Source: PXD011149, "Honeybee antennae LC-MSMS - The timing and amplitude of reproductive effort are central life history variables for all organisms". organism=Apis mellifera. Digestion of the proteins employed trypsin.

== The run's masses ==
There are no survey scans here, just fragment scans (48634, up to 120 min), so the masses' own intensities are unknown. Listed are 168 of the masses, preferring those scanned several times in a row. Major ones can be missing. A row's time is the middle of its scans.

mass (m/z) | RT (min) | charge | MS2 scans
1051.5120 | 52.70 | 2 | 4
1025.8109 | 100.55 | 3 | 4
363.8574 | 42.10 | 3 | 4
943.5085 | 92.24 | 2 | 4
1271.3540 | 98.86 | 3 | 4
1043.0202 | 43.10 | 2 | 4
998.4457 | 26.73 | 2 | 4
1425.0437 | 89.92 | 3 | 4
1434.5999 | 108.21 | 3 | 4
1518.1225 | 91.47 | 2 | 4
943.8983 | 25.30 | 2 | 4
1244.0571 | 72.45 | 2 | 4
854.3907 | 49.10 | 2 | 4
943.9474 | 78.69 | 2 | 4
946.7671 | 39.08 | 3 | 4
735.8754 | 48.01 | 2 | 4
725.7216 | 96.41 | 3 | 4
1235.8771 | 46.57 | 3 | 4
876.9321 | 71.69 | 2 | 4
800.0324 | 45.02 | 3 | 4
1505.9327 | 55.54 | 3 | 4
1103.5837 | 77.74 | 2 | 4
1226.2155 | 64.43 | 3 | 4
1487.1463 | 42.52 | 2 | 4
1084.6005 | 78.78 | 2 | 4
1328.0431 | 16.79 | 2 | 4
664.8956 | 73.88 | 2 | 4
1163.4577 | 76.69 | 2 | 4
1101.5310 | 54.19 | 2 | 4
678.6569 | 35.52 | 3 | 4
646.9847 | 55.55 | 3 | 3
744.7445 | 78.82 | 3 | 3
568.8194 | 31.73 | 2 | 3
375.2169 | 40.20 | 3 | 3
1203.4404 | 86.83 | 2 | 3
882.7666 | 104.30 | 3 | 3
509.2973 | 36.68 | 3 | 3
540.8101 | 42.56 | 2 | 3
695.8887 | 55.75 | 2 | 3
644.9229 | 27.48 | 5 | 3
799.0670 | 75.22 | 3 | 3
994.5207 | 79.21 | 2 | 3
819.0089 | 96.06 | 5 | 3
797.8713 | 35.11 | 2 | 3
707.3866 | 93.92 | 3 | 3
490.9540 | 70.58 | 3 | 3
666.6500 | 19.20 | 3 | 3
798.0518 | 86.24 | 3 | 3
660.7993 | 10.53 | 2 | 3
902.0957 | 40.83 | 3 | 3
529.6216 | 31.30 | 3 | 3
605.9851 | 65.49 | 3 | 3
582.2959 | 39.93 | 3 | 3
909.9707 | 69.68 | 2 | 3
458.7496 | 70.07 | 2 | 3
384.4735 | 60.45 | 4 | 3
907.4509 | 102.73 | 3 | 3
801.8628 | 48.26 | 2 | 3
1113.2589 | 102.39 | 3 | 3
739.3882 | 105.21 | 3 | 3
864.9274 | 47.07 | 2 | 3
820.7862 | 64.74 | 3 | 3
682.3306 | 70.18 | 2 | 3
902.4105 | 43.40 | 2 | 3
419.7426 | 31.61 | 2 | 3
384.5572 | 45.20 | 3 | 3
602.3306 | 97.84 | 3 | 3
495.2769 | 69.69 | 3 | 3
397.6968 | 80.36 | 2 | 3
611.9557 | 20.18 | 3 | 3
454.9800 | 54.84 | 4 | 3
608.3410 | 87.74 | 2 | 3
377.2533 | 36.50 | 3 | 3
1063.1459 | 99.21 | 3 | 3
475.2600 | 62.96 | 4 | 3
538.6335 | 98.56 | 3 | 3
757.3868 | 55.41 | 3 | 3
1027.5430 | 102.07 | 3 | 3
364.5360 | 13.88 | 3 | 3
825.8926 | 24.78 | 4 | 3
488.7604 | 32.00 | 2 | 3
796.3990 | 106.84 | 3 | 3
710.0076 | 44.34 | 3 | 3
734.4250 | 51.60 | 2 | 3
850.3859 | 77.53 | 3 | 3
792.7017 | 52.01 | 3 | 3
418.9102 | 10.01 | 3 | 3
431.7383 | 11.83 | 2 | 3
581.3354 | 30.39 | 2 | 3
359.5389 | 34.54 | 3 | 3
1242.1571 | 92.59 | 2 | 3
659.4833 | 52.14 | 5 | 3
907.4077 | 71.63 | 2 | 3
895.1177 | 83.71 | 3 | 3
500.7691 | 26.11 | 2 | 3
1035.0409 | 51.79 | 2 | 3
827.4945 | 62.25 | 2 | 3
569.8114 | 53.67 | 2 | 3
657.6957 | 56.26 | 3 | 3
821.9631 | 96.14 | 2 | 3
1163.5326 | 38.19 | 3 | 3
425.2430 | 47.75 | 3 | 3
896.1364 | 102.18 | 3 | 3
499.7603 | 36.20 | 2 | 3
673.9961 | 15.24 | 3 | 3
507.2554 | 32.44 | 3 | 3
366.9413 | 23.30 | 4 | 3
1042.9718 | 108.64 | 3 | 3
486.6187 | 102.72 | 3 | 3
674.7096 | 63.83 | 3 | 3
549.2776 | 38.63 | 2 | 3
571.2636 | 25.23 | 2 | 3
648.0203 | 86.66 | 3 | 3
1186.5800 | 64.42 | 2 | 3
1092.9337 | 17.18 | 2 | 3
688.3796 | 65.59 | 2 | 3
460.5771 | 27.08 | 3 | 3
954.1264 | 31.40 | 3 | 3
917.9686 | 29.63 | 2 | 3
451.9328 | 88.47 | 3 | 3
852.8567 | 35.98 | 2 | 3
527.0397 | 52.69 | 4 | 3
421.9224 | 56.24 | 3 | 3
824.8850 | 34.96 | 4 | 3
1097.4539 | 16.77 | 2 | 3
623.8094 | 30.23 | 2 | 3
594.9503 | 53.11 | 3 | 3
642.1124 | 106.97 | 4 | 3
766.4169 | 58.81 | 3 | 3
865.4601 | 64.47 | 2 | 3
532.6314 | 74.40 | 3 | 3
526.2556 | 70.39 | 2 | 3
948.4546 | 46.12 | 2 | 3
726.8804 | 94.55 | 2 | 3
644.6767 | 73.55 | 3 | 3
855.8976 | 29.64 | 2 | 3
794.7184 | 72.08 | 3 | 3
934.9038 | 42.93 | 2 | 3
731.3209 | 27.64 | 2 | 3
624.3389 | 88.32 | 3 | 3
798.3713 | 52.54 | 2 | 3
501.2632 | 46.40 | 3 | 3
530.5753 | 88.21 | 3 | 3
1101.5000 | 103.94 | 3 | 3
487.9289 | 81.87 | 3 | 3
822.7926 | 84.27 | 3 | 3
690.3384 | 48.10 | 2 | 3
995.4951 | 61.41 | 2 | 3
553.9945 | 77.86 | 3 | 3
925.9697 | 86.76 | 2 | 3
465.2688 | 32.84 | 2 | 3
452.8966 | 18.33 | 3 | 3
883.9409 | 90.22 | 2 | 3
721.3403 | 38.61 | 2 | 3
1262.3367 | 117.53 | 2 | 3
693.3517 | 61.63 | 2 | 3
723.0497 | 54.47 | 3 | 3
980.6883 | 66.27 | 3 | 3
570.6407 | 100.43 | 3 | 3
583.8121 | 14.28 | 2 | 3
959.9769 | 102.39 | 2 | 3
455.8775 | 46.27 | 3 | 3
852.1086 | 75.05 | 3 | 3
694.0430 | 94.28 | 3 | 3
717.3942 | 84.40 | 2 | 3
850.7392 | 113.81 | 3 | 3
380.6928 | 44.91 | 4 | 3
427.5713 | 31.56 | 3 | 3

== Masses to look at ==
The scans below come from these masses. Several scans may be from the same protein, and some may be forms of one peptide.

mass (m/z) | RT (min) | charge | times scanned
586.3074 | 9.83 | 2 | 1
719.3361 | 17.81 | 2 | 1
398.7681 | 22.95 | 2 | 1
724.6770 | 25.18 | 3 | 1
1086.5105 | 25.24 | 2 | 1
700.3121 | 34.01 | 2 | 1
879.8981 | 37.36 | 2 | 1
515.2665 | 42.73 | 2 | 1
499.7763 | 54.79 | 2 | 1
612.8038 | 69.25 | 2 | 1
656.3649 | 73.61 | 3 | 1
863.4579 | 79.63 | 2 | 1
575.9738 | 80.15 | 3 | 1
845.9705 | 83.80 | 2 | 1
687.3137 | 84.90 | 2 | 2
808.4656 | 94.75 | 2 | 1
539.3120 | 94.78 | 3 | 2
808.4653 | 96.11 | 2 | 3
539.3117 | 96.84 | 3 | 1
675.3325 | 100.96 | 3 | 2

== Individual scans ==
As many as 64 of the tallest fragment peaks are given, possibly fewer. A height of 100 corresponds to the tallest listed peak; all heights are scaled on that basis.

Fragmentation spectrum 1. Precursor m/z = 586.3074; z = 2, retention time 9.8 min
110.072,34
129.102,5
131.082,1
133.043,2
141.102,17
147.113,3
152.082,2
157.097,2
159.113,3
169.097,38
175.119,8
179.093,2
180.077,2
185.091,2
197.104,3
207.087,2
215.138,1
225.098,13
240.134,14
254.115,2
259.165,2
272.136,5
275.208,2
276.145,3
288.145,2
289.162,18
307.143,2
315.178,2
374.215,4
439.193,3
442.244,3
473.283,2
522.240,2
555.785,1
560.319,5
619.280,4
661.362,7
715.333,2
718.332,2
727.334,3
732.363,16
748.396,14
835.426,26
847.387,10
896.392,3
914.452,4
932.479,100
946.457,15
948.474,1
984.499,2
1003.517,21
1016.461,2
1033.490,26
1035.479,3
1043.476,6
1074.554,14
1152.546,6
Best candidate: PAAPSSTSVGAAR
Posterior probability: 99%
Explained peaks:
110.072,34 (none)
129.102,5 (VG-CO internal)
131.082,1 (none)
133.043,2 (none)
141.102,17 (a2)
147.113,3 (none)
152.082,2 (none)
157.097,2 (VG internal)
159.113,3 (none)
169.097,38 (b2)
175.119,8 (y1)
179.093,2 (none)
180.077,2 (none)
185.091,2 (PS internal)
197.104,3 (none)
207.087,2 (none)
215.138,1 (none)
225.098,13 (none)
240.134,14 (b3)
254.115,2 (none)
259.165,2 (none)
272.136,5 (none)
275.208,2 (none)
276.145,3 (none)
288.145,2 (none)
289.162,18 (none)
307.143,2 (none)
315.178,2 (none)
374.215,4 (y4)
439.193,3 (none)
442.244,3 (none)
473.283,2 (y5)
522.240,2 (none)
555.785,1 (none)
560.319,5 (y6)
619.280,4 (none)
661.362,7 (y7)
715.333,2 (none)
718.332,2 (none)
727.334,3 (none)
732.363,16 (none)
748.396,14 (y8)
835.426,26 (y9)
847.387,10 (none)
896.392,3 (none)
914.452,4 (none)
932.479,100 (y10)
946.457,15 (none)
948.474,1 (none)
984.499,2 (none)
1003.517,21 (y11)
1016.461,2 (none)
1033.490,26 (none)
1035.479,3 (none)
1043.476,6 (none)
1074.554,14 (y12)
1152.546,6 (none)
Likely interfering peptide: HSVDLTNDNR [z=2] - b2 225.10, y2 289.16, b4 439.19, y5 619.28, y6 732.36, y7 847.39, y8 946.46, y9 1033.49

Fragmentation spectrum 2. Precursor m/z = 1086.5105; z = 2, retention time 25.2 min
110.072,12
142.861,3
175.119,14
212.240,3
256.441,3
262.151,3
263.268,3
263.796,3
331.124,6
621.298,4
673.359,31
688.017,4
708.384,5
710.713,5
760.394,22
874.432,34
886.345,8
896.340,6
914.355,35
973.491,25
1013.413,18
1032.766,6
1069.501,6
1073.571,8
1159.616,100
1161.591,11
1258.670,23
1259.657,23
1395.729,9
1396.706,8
Best candidate: (ac)-SSQDTTDHVSVVNSPNISSR
Posterior probability: 90%
Explained peaks:
110.072,12 (H immonium)
142.861,3 (none)
175.119,14 (y1)
212.240,3 (none)
256.441,3 (none)
262.151,3 (y2)
263.268,3 (none)
263.796,3 (none)
331.124,6 (SQD internal)
621.298,4 (none)
673.359,31 (y6)
688.017,4 (none)
708.384,5 (none)
710.713,5 (none)
760.394,22 (y7)
874.432,34 (y8)
886.345,8 (a8)
896.340,6 (b8-H2O)
914.355,35 (b8)
973.491,25 (y9)
1013.413,18 (b9)
1032.766,6 (none)
1069.501,6 (none)
1073.571,8 (none)
1159.616,100 (y11)
1161.591,11 (none)
1258.670,23 (y12)
1259.657,23 (none)
1395.729,9 (y13)
1396.706,8 (none)

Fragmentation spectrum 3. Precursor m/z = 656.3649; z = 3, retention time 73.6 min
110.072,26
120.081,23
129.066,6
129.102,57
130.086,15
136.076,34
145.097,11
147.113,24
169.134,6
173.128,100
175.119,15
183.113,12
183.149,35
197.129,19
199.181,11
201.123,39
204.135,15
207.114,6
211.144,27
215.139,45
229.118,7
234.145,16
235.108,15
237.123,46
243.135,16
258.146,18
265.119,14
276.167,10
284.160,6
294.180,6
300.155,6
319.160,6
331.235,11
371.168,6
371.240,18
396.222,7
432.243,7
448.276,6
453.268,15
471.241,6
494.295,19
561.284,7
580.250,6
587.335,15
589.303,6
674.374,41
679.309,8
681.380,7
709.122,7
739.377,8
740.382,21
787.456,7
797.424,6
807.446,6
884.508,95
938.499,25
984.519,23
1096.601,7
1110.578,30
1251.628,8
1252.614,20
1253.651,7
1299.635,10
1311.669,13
Best candidate: IKSEMPLGQVPILEIDGK
Posterior probability: 98%
Explained peaks:
110.072,26 (none)
120.081,23 (none)
129.066,6 (none)
129.102,57 (y1-H2O)
130.086,15 (y1-NH3)
136.076,34 (none)
145.097,11 (none)
147.113,24 (y1)
169.134,6 (none)
173.128,100 (none)
175.119,15 (none)
183.113,12 (none)
183.149,35 (none)
197.129,19 (none)
199.181,11 (none)
201.123,39 (none)
204.135,15 (y2)
207.114,6 (none)
211.144,27 (none)
215.139,45 (none)
229.118,7 (none)
234.145,16 (none)
235.108,15 (none)
237.123,46 (none)
243.135,16 (none)
258.146,18 (none)
265.119,14 (none)
276.167,10 (none)
284.160,6 (none)
294.180,6 (none)
300.155,6 (none)
319.160,6 (y3)
331.235,11 (none)
371.168,6 (none)
371.240,18 (none)
396.222,7 (PLGQ internal)
432.243,7 (y4)
448.276,6 (none)
453.268,15 (PILE internal)
471.241,6 (none)
494.295,19 (none)
561.284,7 (y5)
580.250,6 (none)
587.335,15 (none)
589.303,6 (b5)
674.374,41 (y6)
679.309,8 (none)
681.380,7 (y13-NH3++)
709.122,7 (none)
739.377,8 (none)
740.382,21 (none)
787.456,7 (y7)
797.424,6 (none)
807.446,6 (none)
884.508,95 (y8)
938.499,25 (none)
984.519,23 (b9)
1096.601,7 (none)
1110.578,30 (none)
1251.628,8 (none)
1252.614,20 (none)
1253.651,7 (none)
1299.635,10 (none)
1311.669,13 (none)

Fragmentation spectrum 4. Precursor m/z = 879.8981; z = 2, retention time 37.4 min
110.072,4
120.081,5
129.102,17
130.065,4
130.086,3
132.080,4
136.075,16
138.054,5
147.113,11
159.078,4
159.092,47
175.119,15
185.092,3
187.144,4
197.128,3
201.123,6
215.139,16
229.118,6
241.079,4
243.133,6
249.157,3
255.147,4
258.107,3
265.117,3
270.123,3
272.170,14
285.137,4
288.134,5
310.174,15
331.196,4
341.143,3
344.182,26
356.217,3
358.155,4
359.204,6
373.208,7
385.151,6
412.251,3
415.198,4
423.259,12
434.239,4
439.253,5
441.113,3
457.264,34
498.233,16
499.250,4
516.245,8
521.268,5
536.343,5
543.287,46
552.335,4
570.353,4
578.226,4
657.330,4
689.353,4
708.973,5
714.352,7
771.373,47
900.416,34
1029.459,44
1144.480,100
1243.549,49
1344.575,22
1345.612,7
Best candidate: LDWTVDEEGGNPSSPR
Posterior probability: 99%
Explained peaks:
110.072,4 (none)
120.081,5 (none)
129.102,17 (none)
130.065,4 (none)
130.086,3 (none)
132.080,4 (none)
136.075,16 (none)
138.054,5 (none)
147.113,11 (none)
159.078,4 (none)
159.092,47 (W immonium)
175.119,15 (y1)
185.092,3 (PS internal)
187.144,4 (none)
197.128,3 (none)
201.123,6 (a2)
215.139,16 (none)
229.118,6 (b2)
241.079,4 (none)
243.133,6 (none)
249.157,3 (none)
255.147,4 (y2-NH3)
258.107,3 (none)
265.117,3 (none)
270.123,3 (WT-H2O internal)
272.170,14 (y2)
285.137,4 (none)
288.134,5 (WT internal)
310.174,15 (none)
331.196,4 (none)
341.143,3 (none)
344.182,26 (none)
356.217,3 (none)
358.155,4 (none)
359.204,6 (y3)
373.208,7 (none)
385.151,6 (none)
412.251,3 (none)
415.198,4 (b3)
423.259,12 (none)
434.239,4 (none)
439.253,5 (none)
441.113,3 (none)
457.264,34 (none)
498.233,16 (b4-H2O)
499.250,4 (none)
516.245,8 (b4)
521.268,5 (none)
536.343,5 (none)
543.287,46 (y5)
552.335,4 (none)
570.353,4 (none)
578.226,4 (none)
657.330,4 (y6)
689.353,4 (none)
708.973,5 (none)
714.352,7 (y7)
771.373,47 (y8)
900.416,34 (y9)
1029.459,44 (y10)
1144.480,100 (y11)
1243.549,49 (y12)
1344.575,22 (none)
1345.612,7 (none)

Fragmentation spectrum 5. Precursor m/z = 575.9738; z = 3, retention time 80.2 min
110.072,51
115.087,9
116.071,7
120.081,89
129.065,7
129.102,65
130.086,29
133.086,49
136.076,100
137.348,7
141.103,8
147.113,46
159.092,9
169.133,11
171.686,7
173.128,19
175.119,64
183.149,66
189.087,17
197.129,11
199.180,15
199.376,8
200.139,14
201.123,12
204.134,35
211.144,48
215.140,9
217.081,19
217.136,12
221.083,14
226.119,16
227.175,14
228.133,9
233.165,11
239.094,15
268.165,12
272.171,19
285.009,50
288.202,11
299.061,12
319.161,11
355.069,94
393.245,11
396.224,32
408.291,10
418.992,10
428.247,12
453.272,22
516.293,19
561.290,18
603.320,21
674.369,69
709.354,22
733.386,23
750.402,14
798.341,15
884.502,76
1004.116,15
Compared with scan 3, the neutral mass is about 241.17 Da lighter. Shared peaks include scan 3's y1, y2, y3, y5, y6 and y8.
Best candidate: SEMPLGQVPILEIDGK
Posterior probability: 90%
Explained peaks:
110.072,51 (none)
115.087,9 (none)
116.071,7 (none)
120.081,89 (none)
129.065,7 (none)
129.102,65 (y1-H2O)
130.086,29 (y1-NH3)
133.086,49 (none)
136.076,100 (none)
137.348,7 (none)
141.103,8 (none)
147.113,46 (y1)
159.092,9 (none)
169.133,11 (none)
171.686,7 (none)
173.128,19 (none)
175.119,64 (none)
183.149,66 (none)
189.087,17 (a2)
197.129,11 (none)
199.180,15 (none)
199.376,8 (none)
200.139,14 (none)
201.123,12 (none)
204.134,35 (y2)
211.144,48 (none)
215.140,9 (none)
217.081,19 (b2)
217.136,12 (none)
221.083,14 (none)
226.119,16 (none)
227.175,14 (none)
228.133,9 (none)
233.165,11 (none)
239.094,15 (none)
268.165,12 (PLG internal)
272.171,19 (none)
285.009,50 (none)
288.202,11 (none)
299.061,12 (none)
319.161,11 (y3)
355.069,94 (none)
393.245,11 (none)
396.224,32 (PLGQ internal)
408.291,10 (none)
418.992,10 (none)
428.247,12 (none)
453.272,22 (PILE internal)
516.293,19 (none)
561.290,18 (y5)
603.320,21 (none)
674.369,69 (y6)
709.354,22 (none)
733.386,23 (none)
750.402,14 (none)
798.341,15 (none)
884.502,76 (y8)
1004.116,15 (none)

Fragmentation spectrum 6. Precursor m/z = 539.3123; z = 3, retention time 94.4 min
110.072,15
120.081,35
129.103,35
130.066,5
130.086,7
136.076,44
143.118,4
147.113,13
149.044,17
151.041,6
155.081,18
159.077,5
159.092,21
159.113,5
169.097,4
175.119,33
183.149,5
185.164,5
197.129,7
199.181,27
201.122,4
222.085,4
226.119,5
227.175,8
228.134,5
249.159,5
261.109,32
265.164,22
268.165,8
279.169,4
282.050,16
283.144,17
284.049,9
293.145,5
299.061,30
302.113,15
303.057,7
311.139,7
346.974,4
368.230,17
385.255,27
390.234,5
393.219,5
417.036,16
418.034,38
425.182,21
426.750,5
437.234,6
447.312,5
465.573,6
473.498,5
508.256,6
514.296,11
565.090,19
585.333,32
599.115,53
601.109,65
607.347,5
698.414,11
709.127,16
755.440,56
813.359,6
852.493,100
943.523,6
Best candidate: LIYFNIPGLAEPIR
Posterior probability: 99%
Explained peaks:
110.072,15 (none)
120.081,35 (F immonium)
129.103,35 (none)
130.066,5 (none)
130.086,7 (none)
136.076,44 (Y immonium)
143.118,4 (none)
147.113,13 (none)
149.044,17 (none)
151.041,6 (none)
155.081,18 (none)
159.077,5 (none)
159.092,21 (none)
159.113,5 (none)
169.097,4 (none)
175.119,33 (y1)
183.149,5 (none)
185.164,5 (none)
197.129,7 (none)
199.181,27 (a2)
201.122,4 (none)
222.085,4 (none)
226.119,5 (none)
227.175,8 (b2)
228.134,5 (none)
249.159,5 (none)
261.109,32 (none)
265.164,22 (none)
268.165,8 (IPG internal)
279.169,4 (none)
282.050,16 (none)
283.144,17 (none)
284.049,9 (none)
293.145,5 (none)
299.061,30 (none)
302.113,15 (none)
303.057,7 (none)
311.139,7 (none)
346.974,4 (none)
368.230,17 (y3-NH3)
385.255,27 (y3)
390.234,5 (b3)
393.219,5 (none)
417.036,16 (none)
418.034,38 (none)
425.182,21 (YFN internal)
426.750,5 (y8++)
437.234,6 (none)
447.312,5 (none)
465.573,6 (none)
473.498,5 (none)
508.256,6 (none)
514.296,11 (y4)
565.090,19 (none)
585.333,32 (y5)
599.115,53 (none)
601.109,65 (none)
607.347,5 (none)
698.414,11 (y6)
709.127,16 (none)
755.440,56 (y7)
813.359,6 (none)
852.493,100 (y8)
943.523,6 (none)

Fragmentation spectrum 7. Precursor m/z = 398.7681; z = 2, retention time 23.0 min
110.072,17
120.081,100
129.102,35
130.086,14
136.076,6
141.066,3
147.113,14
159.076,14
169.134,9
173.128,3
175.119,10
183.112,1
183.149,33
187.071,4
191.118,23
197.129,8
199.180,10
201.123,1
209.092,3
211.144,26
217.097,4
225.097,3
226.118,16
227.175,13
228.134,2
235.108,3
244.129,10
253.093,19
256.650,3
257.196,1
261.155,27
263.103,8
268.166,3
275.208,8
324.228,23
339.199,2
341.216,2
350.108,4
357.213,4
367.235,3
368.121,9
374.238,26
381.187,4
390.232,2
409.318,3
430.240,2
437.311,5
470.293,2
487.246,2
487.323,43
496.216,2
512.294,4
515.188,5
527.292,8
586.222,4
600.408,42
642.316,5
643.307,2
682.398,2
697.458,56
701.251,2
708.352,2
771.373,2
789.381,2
Best candidate: VPLLLNK
Posterior probability: 99%
Explained peaks:
110.072,17 (none)
120.081,100 (none)
129.102,35 (y1-H2O)
130.086,14 (y1-NH3)
136.076,6 (none)
141.066,3 (none)
147.113,14 (y1)
159.076,14 (none)
169.134,9 (a2)
173.128,3 (none)
175.119,10 (none)
183.112,1 (none)
183.149,33 (none)
187.071,4 (none)
191.118,23 (none)
197.129,8 (b2)
199.180,10 (none)
201.123,1 (none)
209.092,3 (none)
211.144,26 (none)
217.097,4 (none)
225.097,3 (none)
226.118,16 (none)
227.175,13 (none)
228.134,2 (none)
235.108,3 (none)
244.129,10 (y2-NH3)
253.093,19 (none)
256.650,3 (none)
257.196,1 (none)
261.155,27 (y2)
263.103,8 (none)
268.166,3 (none)
275.208,8 (none)
324.228,23 (PLL internal)
339.199,2 (none)
341.216,2 (LLN internal)
350.108,4 (none)
357.213,4 (y3-NH3)
367.235,3 (none)
368.121,9 (none)
374.238,26 (y3)
381.187,4 (none)
390.232,2 (none)
409.318,3 (none)
430.240,2 (none)
437.311,5 (PLLL internal)
470.293,2 (y4-NH3)
487.246,2 (none)
487.323,43 (y4)
496.216,2 (none)
512.294,4 (none)
515.188,5 (none)
527.292,8 (none)
586.222,4 (none)
600.408,42 (y5)
642.316,5 (none)
643.307,2 (none)
682.398,2 (none)
697.458,56 (y6)
701.251,2 (none)
708.352,2 (none)
771.373,2 (none)
789.381,2 (none)

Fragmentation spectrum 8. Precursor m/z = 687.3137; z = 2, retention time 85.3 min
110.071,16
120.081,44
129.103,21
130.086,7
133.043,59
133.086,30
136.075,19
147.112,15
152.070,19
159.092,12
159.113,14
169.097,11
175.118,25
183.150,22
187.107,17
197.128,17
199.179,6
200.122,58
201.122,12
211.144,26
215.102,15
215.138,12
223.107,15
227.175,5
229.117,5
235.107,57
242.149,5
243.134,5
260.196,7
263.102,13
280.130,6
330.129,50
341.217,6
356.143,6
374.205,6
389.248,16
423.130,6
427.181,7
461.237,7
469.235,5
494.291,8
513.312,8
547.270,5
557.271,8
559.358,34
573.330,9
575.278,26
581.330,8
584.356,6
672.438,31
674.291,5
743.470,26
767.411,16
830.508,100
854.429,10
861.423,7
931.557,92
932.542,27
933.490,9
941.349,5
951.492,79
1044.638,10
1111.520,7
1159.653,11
Best candidate: DFC(cam)PSWSSFLK
Posterior probability: 99%
Explained peaks:
110.071,16 (none)
120.081,44 (F immonium)
129.103,21 (y1-H2O)
130.086,7 (y1-NH3)
133.043,59 (C(cam) immonium)
133.086,30 (none)
136.075,19 (none)
147.112,15 (y1)
152.070,19 (none)
159.092,12 (W immonium)
159.113,14 (none)
169.097,11 (none)
175.118,25 (none)
183.150,22 (none)
187.107,17 (none)
197.128,17 (none)
199.179,6 (none)
200.122,58 (none)
201.122,12 (none)
211.144,26 (none)
215.102,15 (none)
215.138,12 (none)
223.107,15 (none)
227.175,5 (none)
229.117,5 (none)
235.107,57 (a2)
242.149,5 (none)
243.134,5 (none)
260.196,7 (y2)
263.102,13 (b2)
280.130,6 (none)
330.129,50 (none)
341.217,6 (none)
356.143,6 (none)
374.205,6 (none)
389.248,16 (none)
423.130,6 (b3)
427.181,7 (none)
461.237,7 (none)
469.235,5 (none)
494.291,8 (y4)
513.312,8 (none)
547.270,5 (none)
557.271,8 (none)
559.358,34 (none)
573.330,9 (none)
575.278,26 (none)
581.330,8 (y5)
584.356,6 (none)
672.438,31 (none)
674.291,5 (none)
743.470,26 (none)
767.411,16 (y6)
830.508,100 (none)
854.429,10 (y7)
861.423,7 (none)
931.557,92 (none)
932.542,27 (none)
933.490,9 (y8-H2O)
941.349,5 (none)
951.492,79 (y8)
1044.638,10 (none)
1111.520,7 (y9)
1159.653,11 (none)
Likely interfering peptide: VDDLTSALGILTR [z=2] - y1 175.12, b2 215.10, b3 330.13, y3 389.25, y5 559.36, y6 672.44, y7 743.47, y8 830.51, y9 931.56, y10 1044.64

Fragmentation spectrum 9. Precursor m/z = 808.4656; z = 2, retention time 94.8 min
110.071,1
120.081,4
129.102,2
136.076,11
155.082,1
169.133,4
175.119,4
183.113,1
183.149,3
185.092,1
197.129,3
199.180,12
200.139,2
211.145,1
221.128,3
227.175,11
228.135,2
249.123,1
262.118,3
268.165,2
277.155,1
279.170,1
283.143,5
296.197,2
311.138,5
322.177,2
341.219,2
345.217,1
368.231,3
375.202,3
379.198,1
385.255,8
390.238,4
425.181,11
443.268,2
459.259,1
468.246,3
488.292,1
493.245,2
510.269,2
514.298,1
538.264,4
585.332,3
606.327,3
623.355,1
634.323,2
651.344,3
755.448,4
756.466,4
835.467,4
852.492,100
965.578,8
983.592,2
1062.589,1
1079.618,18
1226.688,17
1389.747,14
Same neutral mass as scan 6, at another charge and at about the same time. Shared peaks include scan 6's b2, b3, y1, y3, y4, y5, y7 and y8.
Best candidate: LIYFNIPGLAEPIR
Posterior probability: 99%
Explained peaks:
110.071,1 (none)
120.081,4 (F immonium)
129.102,2 (none)
136.076,11 (Y immonium)
155.082,1 (PG internal)
169.133,4 (none)
175.119,4 (y1)
183.113,1 (none)
183.149,3 (IP-CO internal)
185.092,1 (none)
197.129,3 (none)
199.180,12 (a2)
200.139,2 (NI-CO internal)
211.145,1 (IP internal)
221.128,3 (none)
227.175,11 (b2)
228.135,2 (NI internal)
249.123,1 (none)
262.118,3 (FN internal)
268.165,2 (IPG internal)
277.155,1 (IY internal)
279.170,1 (none)
283.143,5 (YF-CO internal)
296.197,2 (none)
311.138,5 (YF internal)
322.177,2 (none)
341.219,2 (none)
345.217,1 (none)
368.231,3 (y3-NH3)
375.202,3 (FNI internal)
379.198,1 (none)
385.255,8 (y3)
390.238,4 (b3)
425.181,11 (YFN internal)
443.268,2 (none)
459.259,1 (none)
468.246,3 (PGLAE internal)
488.292,1 (none)
493.245,2 (none)
510.269,2 (none)
514.298,1 (y4)
538.264,4 (IYFN internal)
585.332,3 (y5)
606.327,3 (none)
623.355,1 (a5)
634.323,2 (b5-NH3)
651.344,3 (b5)
755.448,4 (y7)
756.466,4 (none)
835.467,4 (y8-NH3)
852.492,100 (y8)
965.578,8 (y9)
983.592,2 (none)
1062.589,1 (y10-NH3)
1079.618,18 (y10)
1226.688,17 (y11)
1389.747,14 (y12)

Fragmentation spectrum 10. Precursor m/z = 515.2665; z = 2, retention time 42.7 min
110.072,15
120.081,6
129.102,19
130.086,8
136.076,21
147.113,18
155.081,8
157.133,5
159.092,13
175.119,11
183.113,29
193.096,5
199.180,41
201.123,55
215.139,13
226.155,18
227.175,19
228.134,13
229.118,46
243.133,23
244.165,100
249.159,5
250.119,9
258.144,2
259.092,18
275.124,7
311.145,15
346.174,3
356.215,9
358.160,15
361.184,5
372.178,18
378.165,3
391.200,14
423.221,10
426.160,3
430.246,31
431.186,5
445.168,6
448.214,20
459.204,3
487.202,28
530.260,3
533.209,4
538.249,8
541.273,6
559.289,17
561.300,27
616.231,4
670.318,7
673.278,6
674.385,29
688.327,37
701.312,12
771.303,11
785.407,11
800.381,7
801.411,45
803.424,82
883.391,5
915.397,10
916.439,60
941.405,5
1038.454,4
Best candidate: IDIEEWPK
Posterior probability: 99%
Explained peaks:
110.072,15 (none)
120.081,6 (none)
129.102,19 (y1-H2O)
130.086,8 (y1-NH3)
136.076,21 (none)
147.113,18 (y1)
155.081,8 (none)
157.133,5 (none)
159.092,13 (W immonium)
175.119,11 (none)
183.113,29 (none)
193.096,5 (none)
199.180,41 (none)
201.123,55 (a2)
215.139,13 (none)
226.155,18 (y2-H2O)
227.175,19 (none)
228.134,13 (none)
229.118,46 (b2)
243.133,23 (none)
244.165,100 (y2)
249.159,5 (none)
250.119,9 (none)
258.144,2 (none)
259.092,18 (none)
275.124,7 (none)
311.145,15 (none)
346.174,3 (none)
356.215,9 (none)
358.160,15 (DIE internal)
361.184,5 (none)
372.178,18 (IEE internal)
378.165,3 (none)
391.200,14 (none)
423.221,10 (none)
426.160,3 (none)
430.246,31 (y3)
431.186,5 (none)
445.168,6 (EEW internal)
448.214,20 (none)
459.204,3 (none)
487.202,28 (DIEE internal)
530.260,3 (none)
533.209,4 (none)
538.249,8 (none)
541.273,6 (y4-H2O)
559.289,17 (y4)
561.300,27 (none)
616.231,4 (none)
670.318,7 (y5-H2O)
673.278,6 (none)
674.385,29 (none)
688.327,37 (y5)
701.312,12 (none)
771.303,11 (none)
785.407,11 (none)
800.381,7 (none)
801.411,45 (y6)
803.424,82 (none)
883.391,5 (none)
915.397,10 (none)
916.439,60 (y7)
941.405,5 (none)
1038.454,4 (none)
Likely interfering peptide: LDVYDFEK [z=2] - y3 423.22, y4 538.25, y5 701.31, y6 800.38

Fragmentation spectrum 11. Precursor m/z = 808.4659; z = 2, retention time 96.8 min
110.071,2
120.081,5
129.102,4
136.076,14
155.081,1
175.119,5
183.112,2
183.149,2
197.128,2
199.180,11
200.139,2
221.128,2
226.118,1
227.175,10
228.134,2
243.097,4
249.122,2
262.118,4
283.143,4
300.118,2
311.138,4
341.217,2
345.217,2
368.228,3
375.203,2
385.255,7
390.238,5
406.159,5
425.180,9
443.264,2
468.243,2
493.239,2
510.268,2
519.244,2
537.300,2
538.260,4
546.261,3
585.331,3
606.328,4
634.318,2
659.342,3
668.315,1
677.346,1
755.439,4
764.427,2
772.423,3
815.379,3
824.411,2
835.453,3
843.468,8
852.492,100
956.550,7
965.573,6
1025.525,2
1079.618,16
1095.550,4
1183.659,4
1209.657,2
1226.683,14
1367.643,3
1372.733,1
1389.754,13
The same precursor as scan 9, but 2 min later. The peaks in common include scan 9's y3, y5, y7, y8, y9, y10, y11 and y12.
Best candidate: LIYFNIPGLAEPIR
Posterior probability: 99%
Explained peaks:
110.071,2 (none)
120.081,5 (F immonium)
129.102,4 (none)
136.076,14 (Y immonium)
155.081,1 (PG internal)
175.119,5 (y1)
183.112,2 (none)
183.149,2 (none)
197.128,2 (none)
199.180,11 (a2)
200.139,2 (NI-CO internal)
221.128,2 (none)
226.118,1 (none)
227.175,10 (b2)
228.134,2 (NI internal)
243.097,4 (none)
249.122,2 (none)
262.118,4 (FN internal)
283.143,4 (YF-CO internal)
300.118,2 (none)
311.138,4 (YF internal)
341.217,2 (none)
345.217,2 (none)
368.228,3 (y3-NH3)
375.203,2 (FNI internal)
385.255,7 (y3)
390.238,5 (b3)
406.159,5 (none)
425.180,9 (YFN internal)
443.264,2 (none)
468.243,2 (PGLAE internal)
493.239,2 (none)
510.268,2 (none)
519.244,2 (none)
537.300,2 (b4)
538.260,4 (none)
546.261,3 (none)
585.331,3 (y5)
606.328,4 (none)
634.318,2 (b5-NH3)
659.342,3 (none)
668.315,1 (none)
677.346,1 (none)
755.439,4 (y7)
764.427,2 (b6)
772.423,3 (none)
815.379,3 (none)
824.411,2 (none)
835.453,3 (none)
843.468,8 (b7-H2O)
852.492,100 (y8)
956.550,7 (none)
965.573,6 (y9)
1025.525,2 (none)
1079.618,16 (y10)
1095.550,4 (none)
1183.659,4 (none)
1209.657,2 (y11-NH3)
1226.683,14 (y11)
1367.643,3 (none)
1372.733,1 (y12-NH3)
1389.754,13 (y12)

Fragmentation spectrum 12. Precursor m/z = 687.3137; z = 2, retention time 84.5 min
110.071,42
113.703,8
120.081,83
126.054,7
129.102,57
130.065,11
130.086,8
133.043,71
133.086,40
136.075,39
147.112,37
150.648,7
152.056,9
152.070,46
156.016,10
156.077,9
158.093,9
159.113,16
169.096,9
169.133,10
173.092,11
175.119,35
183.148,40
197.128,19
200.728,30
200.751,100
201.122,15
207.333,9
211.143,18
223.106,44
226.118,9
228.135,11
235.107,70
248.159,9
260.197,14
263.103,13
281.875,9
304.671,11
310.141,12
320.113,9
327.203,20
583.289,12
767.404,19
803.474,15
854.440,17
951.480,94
The same precursor as scan 8. Shared peaks include scan 8's b2, y1, y2, y6, y7 and y8.
Best candidate: DFC(cam)PSWSSFLK
Posterior probability: 99%
Explained peaks:
110.071,42 (none)
113.703,8 (none)
120.081,83 (F immonium)
126.054,7 (none)
129.102,57 (y1-H2O)
130.065,11 (none)
130.086,8 (y1-NH3)
133.043,71 (C(cam) immonium)
133.086,40 (none)
136.075,39 (none)
147.112,37 (y1)
150.648,7 (none)
152.056,9 (none)
152.070,46 (none)
156.016,10 (none)
156.077,9 (none)
158.093,9 (none)
159.113,16 (none)
169.096,9 (none)
169.133,10 (none)
173.092,11 (none)
175.119,35 (none)
183.148,40 (none)
197.128,19 (none)
200.728,30 (none)
200.751,100 (none)
201.122,15 (none)
207.333,9 (none)
211.143,18 (none)
223.106,44 (none)
226.118,9 (none)
228.135,11 (none)
235.107,70 (a2)
248.159,9 (none)
260.197,14 (y2)
263.103,13 (b2)
281.875,9 (none)
304.671,11 (none)
310.141,12 (none)
320.113,9 (none)
327.203,20 (none)
583.289,12 (none)
767.404,19 (y6)
803.474,15 (none)
854.440,17 (y7)
951.480,94 (y8)

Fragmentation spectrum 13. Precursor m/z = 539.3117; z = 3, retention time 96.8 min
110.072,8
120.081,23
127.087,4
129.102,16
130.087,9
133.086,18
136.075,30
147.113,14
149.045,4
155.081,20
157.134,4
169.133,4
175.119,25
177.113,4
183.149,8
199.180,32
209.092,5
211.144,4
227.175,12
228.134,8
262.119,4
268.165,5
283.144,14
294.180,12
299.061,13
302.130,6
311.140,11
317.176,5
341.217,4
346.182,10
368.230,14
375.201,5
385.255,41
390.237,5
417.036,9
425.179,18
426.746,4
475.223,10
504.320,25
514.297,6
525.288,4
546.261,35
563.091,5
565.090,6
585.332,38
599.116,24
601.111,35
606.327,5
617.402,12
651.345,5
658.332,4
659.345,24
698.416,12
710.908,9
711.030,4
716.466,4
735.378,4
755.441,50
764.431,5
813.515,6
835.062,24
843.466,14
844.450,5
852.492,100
Same precursor as scan 6, but 2 min later. The peaks in common include scan 6's y1, y3, y4, y5, y6, y7, y8 and y8++.
Best candidate: LIYFNIPGLAEPIR
Posterior probability: 99%
Explained peaks:
110.072,8 (none)
120.081,23 (F immonium)
127.087,4 (PG-CO internal)
129.102,16 (none)
130.087,9 (none)
133.086,18 (none)
136.075,30 (Y immonium)
147.113,14 (none)
149.045,4 (none)
155.081,20 (PG internal)
157.134,4 (none)
169.133,4 (none)
175.119,25 (y1)
177.113,4 (none)
183.149,8 (IP-CO internal)
199.180,32 (a2)
209.092,5 (none)
211.144,4 (IP internal)
227.175,12 (b2)
228.134,8 (NI internal)
262.119,4 (FN internal)
268.165,5 (IPG internal)
283.144,14 (YF-CO internal)
294.180,12 (none)
299.061,13 (none)
302.130,6 (none)
311.140,11 (YF internal)
317.176,5 (none)
341.217,4 (none)
346.182,10 (none)
368.230,14 (y3-NH3)
375.201,5 (FNI internal)
385.255,41 (y3)
390.237,5 (b3)
417.036,9 (none)
425.179,18 (YFN internal)
426.746,4 (y8++)
475.223,10 (none)
504.320,25 (none)
514.297,6 (y4)
525.288,4 (none)
546.261,35 (none)
563.091,5 (none)
565.090,6 (none)
585.332,38 (y5)
599.116,24 (none)
601.111,35 (none)
606.327,5 (none)
617.402,12 (none)
651.345,5 (b5)
658.332,4 (none)
659.345,24 (none)
698.416,12 (y6)
710.908,9 (none)
711.030,4 (none)
716.466,4 (none)
735.378,4 (none)
755.441,50 (y7)
764.431,5 (b6)
813.515,6 (none)
835.062,24 (none)
843.466,14 (b7-H2O)
844.450,5 (b7-NH3)
852.492,100 (y8)

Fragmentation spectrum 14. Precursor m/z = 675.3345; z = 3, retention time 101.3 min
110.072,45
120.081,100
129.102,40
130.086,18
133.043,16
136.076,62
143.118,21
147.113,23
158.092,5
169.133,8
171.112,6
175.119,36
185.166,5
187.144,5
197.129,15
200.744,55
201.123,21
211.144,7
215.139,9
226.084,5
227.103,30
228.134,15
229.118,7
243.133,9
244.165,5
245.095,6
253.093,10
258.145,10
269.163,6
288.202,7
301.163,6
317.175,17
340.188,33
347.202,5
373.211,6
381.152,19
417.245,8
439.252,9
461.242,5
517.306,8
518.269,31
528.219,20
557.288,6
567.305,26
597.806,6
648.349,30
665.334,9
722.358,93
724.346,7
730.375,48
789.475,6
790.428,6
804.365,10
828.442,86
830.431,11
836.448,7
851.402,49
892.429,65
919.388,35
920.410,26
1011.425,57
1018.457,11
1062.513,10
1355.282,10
Best candidate: AVPEIVQYLC(cam)EGFGNATR
Posterior probability: 99%
Explained peaks:
110.072,45 (none)
120.081,100 (F immonium)
129.102,40 (none)
130.086,18 (none)
133.043,16 (C(cam) immonium)
136.076,62 (Y immonium)
143.118,21 (a2)
147.113,23 (none)
158.092,5 (y1-NH3)
169.133,8 (none)
171.112,6 (b2)
175.119,36 (y1)
185.166,5 (none)
187.144,5 (none)
197.129,15 (none)
200.744,55 (none)
201.123,21 (none)
211.144,7 (none)
215.139,9 (none)
226.084,5 (none)
227.103,30 (none)
228.134,15 (none)
229.118,7 (none)
243.133,9 (none)
244.165,5 (none)
245.095,6 (none)
253.093,10 (none)
258.145,10 (none)
269.163,6 (none)
288.202,7 (none)
301.163,6 (none)
317.175,17 (none)
340.188,33 (PEI internal)
347.202,5 (y3)
373.211,6 (none)
381.152,19 (none)
417.245,8 (none)
439.252,9 (VPEI internal)
461.242,5 (y4)
517.306,8 (none)
518.269,31 (y5)
528.219,20 (none)
557.288,6 (none)
567.305,26 (none)
597.806,6 (none)
648.349,30 (none)
665.334,9 (y6)
722.358,93 (y7)
724.346,7 (none)
730.375,48 (PEIVQY internal)
789.475,6 (none)
790.428,6 (none)
804.365,10 (none)
828.442,86 (none)
830.431,11 (none)
836.448,7 (none)
851.402,49 (y8)
892.429,65 (none)
919.388,35 (none)
920.410,26 (none)
1011.425,57 (y9)
1018.457,11 (none)
1062.513,10 (none)
1355.282,10 (none)

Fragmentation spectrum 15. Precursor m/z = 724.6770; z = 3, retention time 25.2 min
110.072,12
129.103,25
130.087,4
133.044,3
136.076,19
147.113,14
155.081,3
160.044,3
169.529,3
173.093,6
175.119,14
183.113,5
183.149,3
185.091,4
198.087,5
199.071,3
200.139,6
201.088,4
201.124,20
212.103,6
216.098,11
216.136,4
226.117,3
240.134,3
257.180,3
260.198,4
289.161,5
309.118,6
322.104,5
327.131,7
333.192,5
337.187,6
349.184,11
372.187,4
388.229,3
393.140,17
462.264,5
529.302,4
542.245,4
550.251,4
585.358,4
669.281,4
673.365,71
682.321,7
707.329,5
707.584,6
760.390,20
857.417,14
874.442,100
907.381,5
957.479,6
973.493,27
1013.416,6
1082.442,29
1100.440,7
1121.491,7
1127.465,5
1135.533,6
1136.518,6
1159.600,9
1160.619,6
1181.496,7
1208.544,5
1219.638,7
The same neutral mass as scan 2, in a different charge state and at about the same time. The peaks in common include that scan's b9, y1, y6, y7, y8, y9 and y11.
Best candidate: (ac)-SSQDTTDHVSVVNSPNISSR
Posterior probability: 90%
Explained peaks:
110.072,12 (H immonium)
129.103,25 (none)
130.087,4 (none)
133.044,3 (none)
136.076,19 (none)
147.113,14 (none)
155.081,3 (none)
160.044,3 (none)
169.529,3 (none)
173.093,6 (none)
175.119,14 (y1)
183.113,5 (IS-H2O internal)
183.149,3 (none)
185.091,4 (SP internal)
198.087,5 (SQ-H2O internal)
199.071,3 (b2-H2O)
200.139,6 (none)
201.088,4 (none)
201.124,20 (IS internal)
212.103,6 (PN internal)
216.098,11 (SQ internal)
216.136,4 (none)
226.117,3 (none)
240.134,3 (none)
257.180,3 (none)
260.198,4 (none)
289.161,5 (none)
309.118,6 (none)
322.104,5 (none)
327.131,7 (b3-H2O)
333.192,5 (none)
337.187,6 (y6++)
349.184,11 (y3)
372.187,4 (y7-NH3++)
388.229,3 (none)
393.140,17 (none)
462.264,5 (y4)
529.302,4 (none)
542.245,4 (none)
550.251,4 (none)
585.358,4 (none)
669.281,4 (none)
673.365,71 (y6)
682.321,7 (none)
707.329,5 (none)
707.584,6 (none)
760.390,20 (y7)
857.417,14 (y8-NH3)
874.442,100 (y8)
907.381,5 (none)
957.479,6 (none)
973.493,27 (y9)
1013.416,6 (b9)
1082.442,29 (b10-H2O)
1100.440,7 (b10)
1121.491,7 (none)
1127.465,5 (none)
1135.533,6 (none)
1136.518,6 (none)
1159.600,9 (y11)
1160.619,6 (none)
1181.496,7 (b11-H2O)
1208.544,5 (none)
1219.638,7 (none)

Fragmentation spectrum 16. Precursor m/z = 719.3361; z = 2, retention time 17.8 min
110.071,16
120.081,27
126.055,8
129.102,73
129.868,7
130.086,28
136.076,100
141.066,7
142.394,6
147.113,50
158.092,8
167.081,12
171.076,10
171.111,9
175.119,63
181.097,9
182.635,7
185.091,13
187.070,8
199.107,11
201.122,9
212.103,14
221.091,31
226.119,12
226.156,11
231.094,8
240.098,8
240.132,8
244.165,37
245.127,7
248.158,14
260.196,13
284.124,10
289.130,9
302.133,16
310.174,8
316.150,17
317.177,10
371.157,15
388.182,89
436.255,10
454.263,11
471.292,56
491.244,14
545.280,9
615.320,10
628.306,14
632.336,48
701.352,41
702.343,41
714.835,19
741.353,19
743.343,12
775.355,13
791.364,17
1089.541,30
Best candidate: YGEPSLYHNETK
Posterior probability: 90%
Explained peaks:
110.071,16 (H immonium)
120.081,27 (none)
126.055,8 (none)
129.102,73 (y1-H2O)
129.868,7 (none)
130.086,28 (y1-NH3)
136.076,100 (Y immonium)
141.066,7 (none)
142.394,6 (none)
147.113,50 (y1)
158.092,8 (none)
167.081,12 (none)
171.076,10 (none)
171.111,9 (none)
175.119,63 (none)
181.097,9 (none)
182.635,7 (none)
185.091,13 (none)
187.070,8 (none)
199.107,11 (none)
201.122,9 (none)
212.103,14 (none)
221.091,31 (b2)
226.119,12 (none)
226.156,11 (none)
231.094,8 (none)
240.098,8 (none)
240.132,8 (none)
244.165,37 (none)
245.127,7 (none)
248.158,14 (y2)
260.196,13 (none)
284.124,10 (GEP internal)
289.130,9 (none)
302.133,16 (none)
310.174,8 (none)
316.150,17 (none)
317.177,10 (none)
371.157,15 (GEPS internal)
388.182,89 (none)
436.255,10 (none)
454.263,11 (none)
471.292,56 (none)
491.244,14 (y4)
545.280,9 (none)
615.320,10 (none)
628.306,14 (y5)
632.336,48 (none)
701.352,41 (none)
702.343,41 (none)
714.835,19 (none)
741.353,19 (none)
743.343,12 (none)
775.355,13 (none)
791.364,17 (y6)
1089.541,30 (none)

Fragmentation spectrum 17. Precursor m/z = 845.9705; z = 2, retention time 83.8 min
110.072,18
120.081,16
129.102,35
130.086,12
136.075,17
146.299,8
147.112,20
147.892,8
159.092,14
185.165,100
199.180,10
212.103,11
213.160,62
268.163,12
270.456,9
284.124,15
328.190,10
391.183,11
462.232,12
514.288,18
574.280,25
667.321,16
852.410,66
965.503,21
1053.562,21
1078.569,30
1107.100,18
Best candidate: VIVDSVLIANYLDEK
Posterior probability: 99%
Explained peaks:
110.072,18 (none)
120.081,16 (none)
129.102,35 (y1-H2O)
130.086,12 (y1-NH3)
136.075,17 (Y immonium)
146.299,8 (none)
147.112,20 (y1)
147.892,8 (none)
159.092,14 (none)
185.165,100 (a2)
199.180,10 (none)
212.103,11 (none)
213.160,62 (b2)
268.163,12 (none)
270.456,9 (none)
284.124,15 (none)
328.190,10 (none)
391.183,11 (y3)
462.232,12 (IANY internal)
514.288,18 (b5)
574.280,25 (none)
667.321,16 (y5)
852.410,66 (y7)
965.503,21 (y8)
1053.562,21 (none)
1078.569,30 (y9)
1107.100,18 (none)

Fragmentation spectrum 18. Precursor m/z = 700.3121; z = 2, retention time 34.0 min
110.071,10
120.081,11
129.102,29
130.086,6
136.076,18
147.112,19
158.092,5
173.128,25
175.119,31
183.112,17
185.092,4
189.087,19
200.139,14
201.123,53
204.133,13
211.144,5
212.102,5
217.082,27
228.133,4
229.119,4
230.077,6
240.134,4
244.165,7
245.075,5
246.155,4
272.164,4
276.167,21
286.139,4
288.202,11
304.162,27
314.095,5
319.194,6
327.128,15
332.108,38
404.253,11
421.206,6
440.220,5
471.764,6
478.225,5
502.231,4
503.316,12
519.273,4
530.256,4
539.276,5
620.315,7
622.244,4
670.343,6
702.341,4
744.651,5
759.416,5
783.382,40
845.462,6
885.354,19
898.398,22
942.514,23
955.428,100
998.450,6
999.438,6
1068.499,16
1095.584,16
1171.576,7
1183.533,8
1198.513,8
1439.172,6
Best candidate: SEDIGDYTC(cam)IAR
Posterior probability: 99%
Explained peaks:
110.071,10 (none)
120.081,11 (none)
129.102,29 (none)
130.086,6 (none)
136.076,18 (Y immonium)
147.112,19 (none)
158.092,5 (y1-NH3)
173.128,25 (none)
175.119,31 (y1)
183.112,17 (none)
185.092,4 (none)
189.087,19 (a2)
200.139,14 (none)
201.123,53 (DI-CO internal)
204.133,13 (none)
211.144,5 (none)
212.102,5 (none)
217.082,27 (b2)
228.133,4 (none)
229.119,4 (DI internal)
230.077,6 (none)
240.134,4 (none)
244.165,7 (none)
245.075,5 (ED internal)
246.155,4 (y2)
272.164,4 (none)
276.167,21 (none)
286.139,4 (DIG internal)
288.202,11 (none)
304.162,27 (none)
314.095,5 (b3-H2O)
319.194,6 (none)
327.128,15 (none)
332.108,38 (b3)
404.253,11 (none)
421.206,6 (none)
440.220,5 (none)
471.764,6 (none)
478.225,5 (y8++)
502.231,4 (none)
503.316,12 (none)
519.273,4 (y4)
530.256,4 (none)
539.276,5 (none)
620.315,7 (y5)
622.244,4 (none)
670.343,6 (none)
702.341,4 (none)
744.651,5 (none)
759.416,5 (none)
783.382,40 (y6)
845.462,6 (none)
885.354,19 (none)
898.398,22 (y7)
942.514,23 (none)
955.428,100 (y8)
998.450,6 (none)
999.438,6 (none)
1068.499,16 (y9)
1095.584,16 (none)
1171.576,7 (none)
1183.533,8 (y10)
1198.513,8 (none)
1439.172,6 (none)

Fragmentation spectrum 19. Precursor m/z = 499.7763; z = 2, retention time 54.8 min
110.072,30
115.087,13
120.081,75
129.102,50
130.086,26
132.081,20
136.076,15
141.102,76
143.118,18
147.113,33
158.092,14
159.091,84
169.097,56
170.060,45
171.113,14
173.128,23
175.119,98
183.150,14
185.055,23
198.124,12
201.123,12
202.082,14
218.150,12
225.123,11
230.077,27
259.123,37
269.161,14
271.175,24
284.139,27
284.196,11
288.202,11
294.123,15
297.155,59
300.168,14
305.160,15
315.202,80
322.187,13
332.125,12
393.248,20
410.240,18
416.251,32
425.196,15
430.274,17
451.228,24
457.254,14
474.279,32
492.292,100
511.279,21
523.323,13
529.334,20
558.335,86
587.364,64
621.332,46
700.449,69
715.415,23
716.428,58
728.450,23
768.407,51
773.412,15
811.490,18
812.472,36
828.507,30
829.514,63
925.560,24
Best candidate: WPWITPAK
Posterior probability: 99%
Explained peaks:
110.072,30 (none)
115.087,13 (none)
120.081,75 (none)
129.102,50 (y1-H2O)
130.086,26 (y1-NH3)
132.081,20 (none)
136.076,15 (none)
141.102,76 (none)
143.118,18 (none)
147.113,33 (y1)
158.092,14 (none)
159.091,84 (W immonium)
169.097,56 (none)
170.060,45 (none)
171.113,14 (none)
173.128,23 (none)
175.119,98 (none)
183.150,14 (none)
185.055,23 (none)
198.124,12 (none)
201.123,12 (y2-NH3)
202.082,14 (none)
218.150,12 (y2)
225.123,11 (none)
230.077,27 (none)
259.123,37 (none)
269.161,14 (none)
271.175,24 (none)
284.139,27 (b2)
284.196,11 (none)
288.202,11 (none)
294.123,15 (none)
297.155,59 (none)
300.168,14 (none)
305.160,15 (none)
315.202,80 (y3)
322.187,13 (none)
332.125,12 (none)
393.248,20 (none)
410.240,18 (none)
416.251,32 (y4)
425.196,15 (none)
430.274,17 (none)
451.228,24 (none)
457.254,14 (none)
474.279,32 (none)
492.292,100 (none)
511.279,21 (none)
523.323,13 (none)
529.334,20 (y5)
558.335,86 (none)
587.364,64 (none)
621.332,46 (none)
700.449,69 (none)
715.415,23 (y6)
716.428,58 (none)
728.450,23 (none)
768.407,51 (none)
773.412,15 (none)
811.490,18 (none)
812.472,36 (y7)
828.507,30 (none)
829.514,63 (none)
925.560,24 (none)

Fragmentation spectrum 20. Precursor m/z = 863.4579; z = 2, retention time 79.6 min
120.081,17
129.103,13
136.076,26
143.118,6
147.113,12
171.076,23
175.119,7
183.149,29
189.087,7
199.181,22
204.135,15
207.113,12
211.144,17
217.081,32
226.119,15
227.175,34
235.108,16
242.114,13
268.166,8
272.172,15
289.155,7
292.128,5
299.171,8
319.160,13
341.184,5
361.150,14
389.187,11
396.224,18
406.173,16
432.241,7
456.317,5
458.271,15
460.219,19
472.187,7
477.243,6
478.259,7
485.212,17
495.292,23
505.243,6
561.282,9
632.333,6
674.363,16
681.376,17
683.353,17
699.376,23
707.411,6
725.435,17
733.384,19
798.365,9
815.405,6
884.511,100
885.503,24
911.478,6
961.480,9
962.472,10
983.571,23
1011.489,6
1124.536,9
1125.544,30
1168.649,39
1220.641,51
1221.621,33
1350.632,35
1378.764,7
Same neutral mass as scan 5, at another charge. Shared peaks include scan 5's b2, y1, y2, y3, y5, y6 and y8.
Best candidate: SEMPLGQVPILEIDGK
Posterior probability: 99%
Explained peaks:
120.081,17 (none)
129.103,13 (y1-H2O)
136.076,26 (none)
143.118,6 (none)
147.113,12 (y1)
171.076,23 (none)
175.119,7 (none)
183.149,29 (none)
189.087,7 (a2)
199.181,22 (none)
204.135,15 (y2)
207.113,12 (none)
211.144,17 (none)
217.081,32 (b2)
226.119,15 (none)
227.175,34 (none)
235.108,16 (none)
242.114,13 (none)
268.166,8 (PLG internal)
272.172,15 (none)
289.155,7 (none)
292.128,5 (none)
299.171,8 (LGQ internal)
319.160,13 (y3)
341.184,5 (none)
361.150,14 (none)
389.187,11 (none)
396.224,18 (PLGQ internal)
406.173,16 (none)
432.241,7 (y4)
456.317,5 (none)
458.271,15 (none)
460.219,19 (none)
472.187,7 (none)
477.243,6 (none)
478.259,7 (none)
485.212,17 (none)
495.292,23 (PLGQV internal)
505.243,6 (none)
561.282,9 (y5)
632.333,6 (none)
674.363,16 (y6)
681.376,17 (y13-NH3++)
683.353,17 (none)
699.376,23 (none)
707.411,6 (none)
725.435,17 (none)
733.384,19 (none)
798.365,9 (none)
815.405,6 (none)
884.511,100 (y8)
885.503,24 (none)
911.478,6 (none)
961.480,9 (none)
962.472,10 (none)
983.571,23 (y9)
1011.489,6 (none)
1124.536,9 (none)
1125.544,30 (none)
1168.649,39 (y11)
1220.641,51 (none)
1221.621,33 (none)
1350.632,35 (none)
1378.764,7 (none)

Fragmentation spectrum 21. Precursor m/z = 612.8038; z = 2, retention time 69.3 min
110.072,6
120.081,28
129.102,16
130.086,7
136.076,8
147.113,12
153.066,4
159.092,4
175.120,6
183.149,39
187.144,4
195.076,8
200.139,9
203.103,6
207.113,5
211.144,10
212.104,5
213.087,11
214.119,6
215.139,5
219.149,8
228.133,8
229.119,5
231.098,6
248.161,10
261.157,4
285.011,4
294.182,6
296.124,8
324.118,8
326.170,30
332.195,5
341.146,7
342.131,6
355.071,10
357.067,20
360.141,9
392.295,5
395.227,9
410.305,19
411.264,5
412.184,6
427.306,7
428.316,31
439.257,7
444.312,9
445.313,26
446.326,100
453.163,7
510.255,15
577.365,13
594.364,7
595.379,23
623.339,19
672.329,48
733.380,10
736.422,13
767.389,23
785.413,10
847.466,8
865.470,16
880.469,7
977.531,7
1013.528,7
Best candidate: (ac)-STEEIIDFTK
Posterior probability: 99%
Explained peaks:
110.072,6 (none)
120.081,28 (F immonium)
129.102,16 (y1-H2O)
130.086,7 (y1-NH3)
136.076,8 (none)
147.113,12 (y1)
153.066,4 (none)
159.092,4 (none)
175.120,6 (none)
183.149,39 (none)
187.144,4 (none)
195.076,8 (none)
200.139,9 (none)
203.103,6 (a2)
207.113,5 (none)
211.144,10 (none)
212.104,5 (none)
213.087,11 (b2-H2O)
214.119,6 (none)
215.139,5 (none)
219.149,8 (none)
228.133,8 (none)
229.119,5 (none)
231.098,6 (b2)
248.161,10 (y2)
261.157,4 (none)
285.011,4 (none)
294.182,6 (none)
296.124,8 (none)
324.118,8 (none)
326.170,30 (none)
332.195,5 (none)
341.146,7 (none)
342.131,6 (b3-H2O)
355.071,10 (none)
357.067,20 (none)
360.141,9 (b3)
392.295,5 (none)
395.227,9 (y3)
410.305,19 (none)
411.264,5 (none)
412.184,6 (none)
427.306,7 (none)
428.316,31 (none)
439.257,7 (none)
444.312,9 (none)
445.313,26 (none)
446.326,100 (none)
453.163,7 (none)
510.255,15 (y4)
577.365,13 (none)
594.364,7 (none)
595.379,23 (none)
623.339,19 (y5)
672.329,48 (none)
733.380,10 (none)
736.422,13 (y6)
767.389,23 (none)
785.413,10 (none)
847.466,8 (none)
865.470,16 (y7)
880.469,7 (none)
977.531,7 (none)
1013.528,7 (none)

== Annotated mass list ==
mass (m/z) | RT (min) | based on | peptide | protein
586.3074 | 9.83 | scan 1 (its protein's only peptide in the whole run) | PAAPSSTSVGAAR | Protein transport protein Sec61 subunit beta (A0A7M7G6V6) (rests on one peptide)
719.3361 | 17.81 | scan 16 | YGEPSLYHNETK | Pyrimidodiazepine synthase (A0A7M7L4B2)
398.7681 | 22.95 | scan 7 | VPLLLNK | GstS1
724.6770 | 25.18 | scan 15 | (ac)-SSQDTTDHVSVVNSPNISSR | Transmembrane protein 268 isoform X3 (A0A7M7GR44)
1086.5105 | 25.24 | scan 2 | (ac)-SSQDTTDHVSVVNSPNISSR | Transmembrane protein 268 isoform X3 (A0A7M7GR44)
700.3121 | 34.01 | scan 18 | SEDIGDYTC(cam)IAR | Protein turtle isoform X1 (A0A7M7L2Z7)
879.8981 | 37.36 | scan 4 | LDWTVDEEGGNPSSPR | Transmembrane protein 268 isoform X3 (A0A7M7GR44)
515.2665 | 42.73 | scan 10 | IDIEEWPK | GstS1
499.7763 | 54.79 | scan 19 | WPWITPAK | Transmembrane protein 268 isoform X3 (A0A7M7GR44)
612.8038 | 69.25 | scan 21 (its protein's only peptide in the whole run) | (ac)-STEEIIDFTK | Cytidine deaminase (A0A7M7G0E1) (rests on one peptide)
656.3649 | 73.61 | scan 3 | IKSEMPLGQVPILEIDGK | GstS1
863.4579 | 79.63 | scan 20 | SEMPLGQVPILEIDGK | GstS1
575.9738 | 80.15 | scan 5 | SEMPLGQVPILEIDGK | GstS1
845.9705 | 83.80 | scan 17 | VIVDSVLIANYLDEK | Pyrimidodiazepine synthase (A0A7M7L4B2)
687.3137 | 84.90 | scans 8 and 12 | DFC(cam)PSWSSFLK | Transmembrane protein 268 isoform X3 (A0A7M7GR44)
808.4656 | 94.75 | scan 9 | LIYFNIPGLAEPIR | GstS1
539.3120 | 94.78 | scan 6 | LIYFNIPGLAEPIR | GstS1
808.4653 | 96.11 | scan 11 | LIYFNIPGLAEPIR | GstS1
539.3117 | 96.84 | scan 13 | LIYFNIPGLAEPIR | GstS1
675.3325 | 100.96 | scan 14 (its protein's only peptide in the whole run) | AVPEIVQYLC(cam)EGFGNATR | Serine/threonine-protein phosphatase 2A activator (A0A7M7MKA2) (rests on one peptide)

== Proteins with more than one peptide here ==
- Scans 2, 4, 8, 12, 15 and 19: 4 peptides of Transmembrane protein 268 isoform X3 (412598, A0A7M7GR44). These scans cover residues 2-21, 173-180, 402-417 and 443-453 of its 457 residues.
- Scans 3, 5, 6, 7, 9, 10, 11, 13 and 20: 5 peptides of glutathione transferase (GstS1, C3VMN1). These scans cover residues 6-19, 34-59 and 125-131 of its 204 residues.
- Scans 16 and 17: 2 peptides of Pyrimidodiazepine synthase (LOC726823, A0A7M7L4B2). These scans cover residues 78-104 of its 239 residues.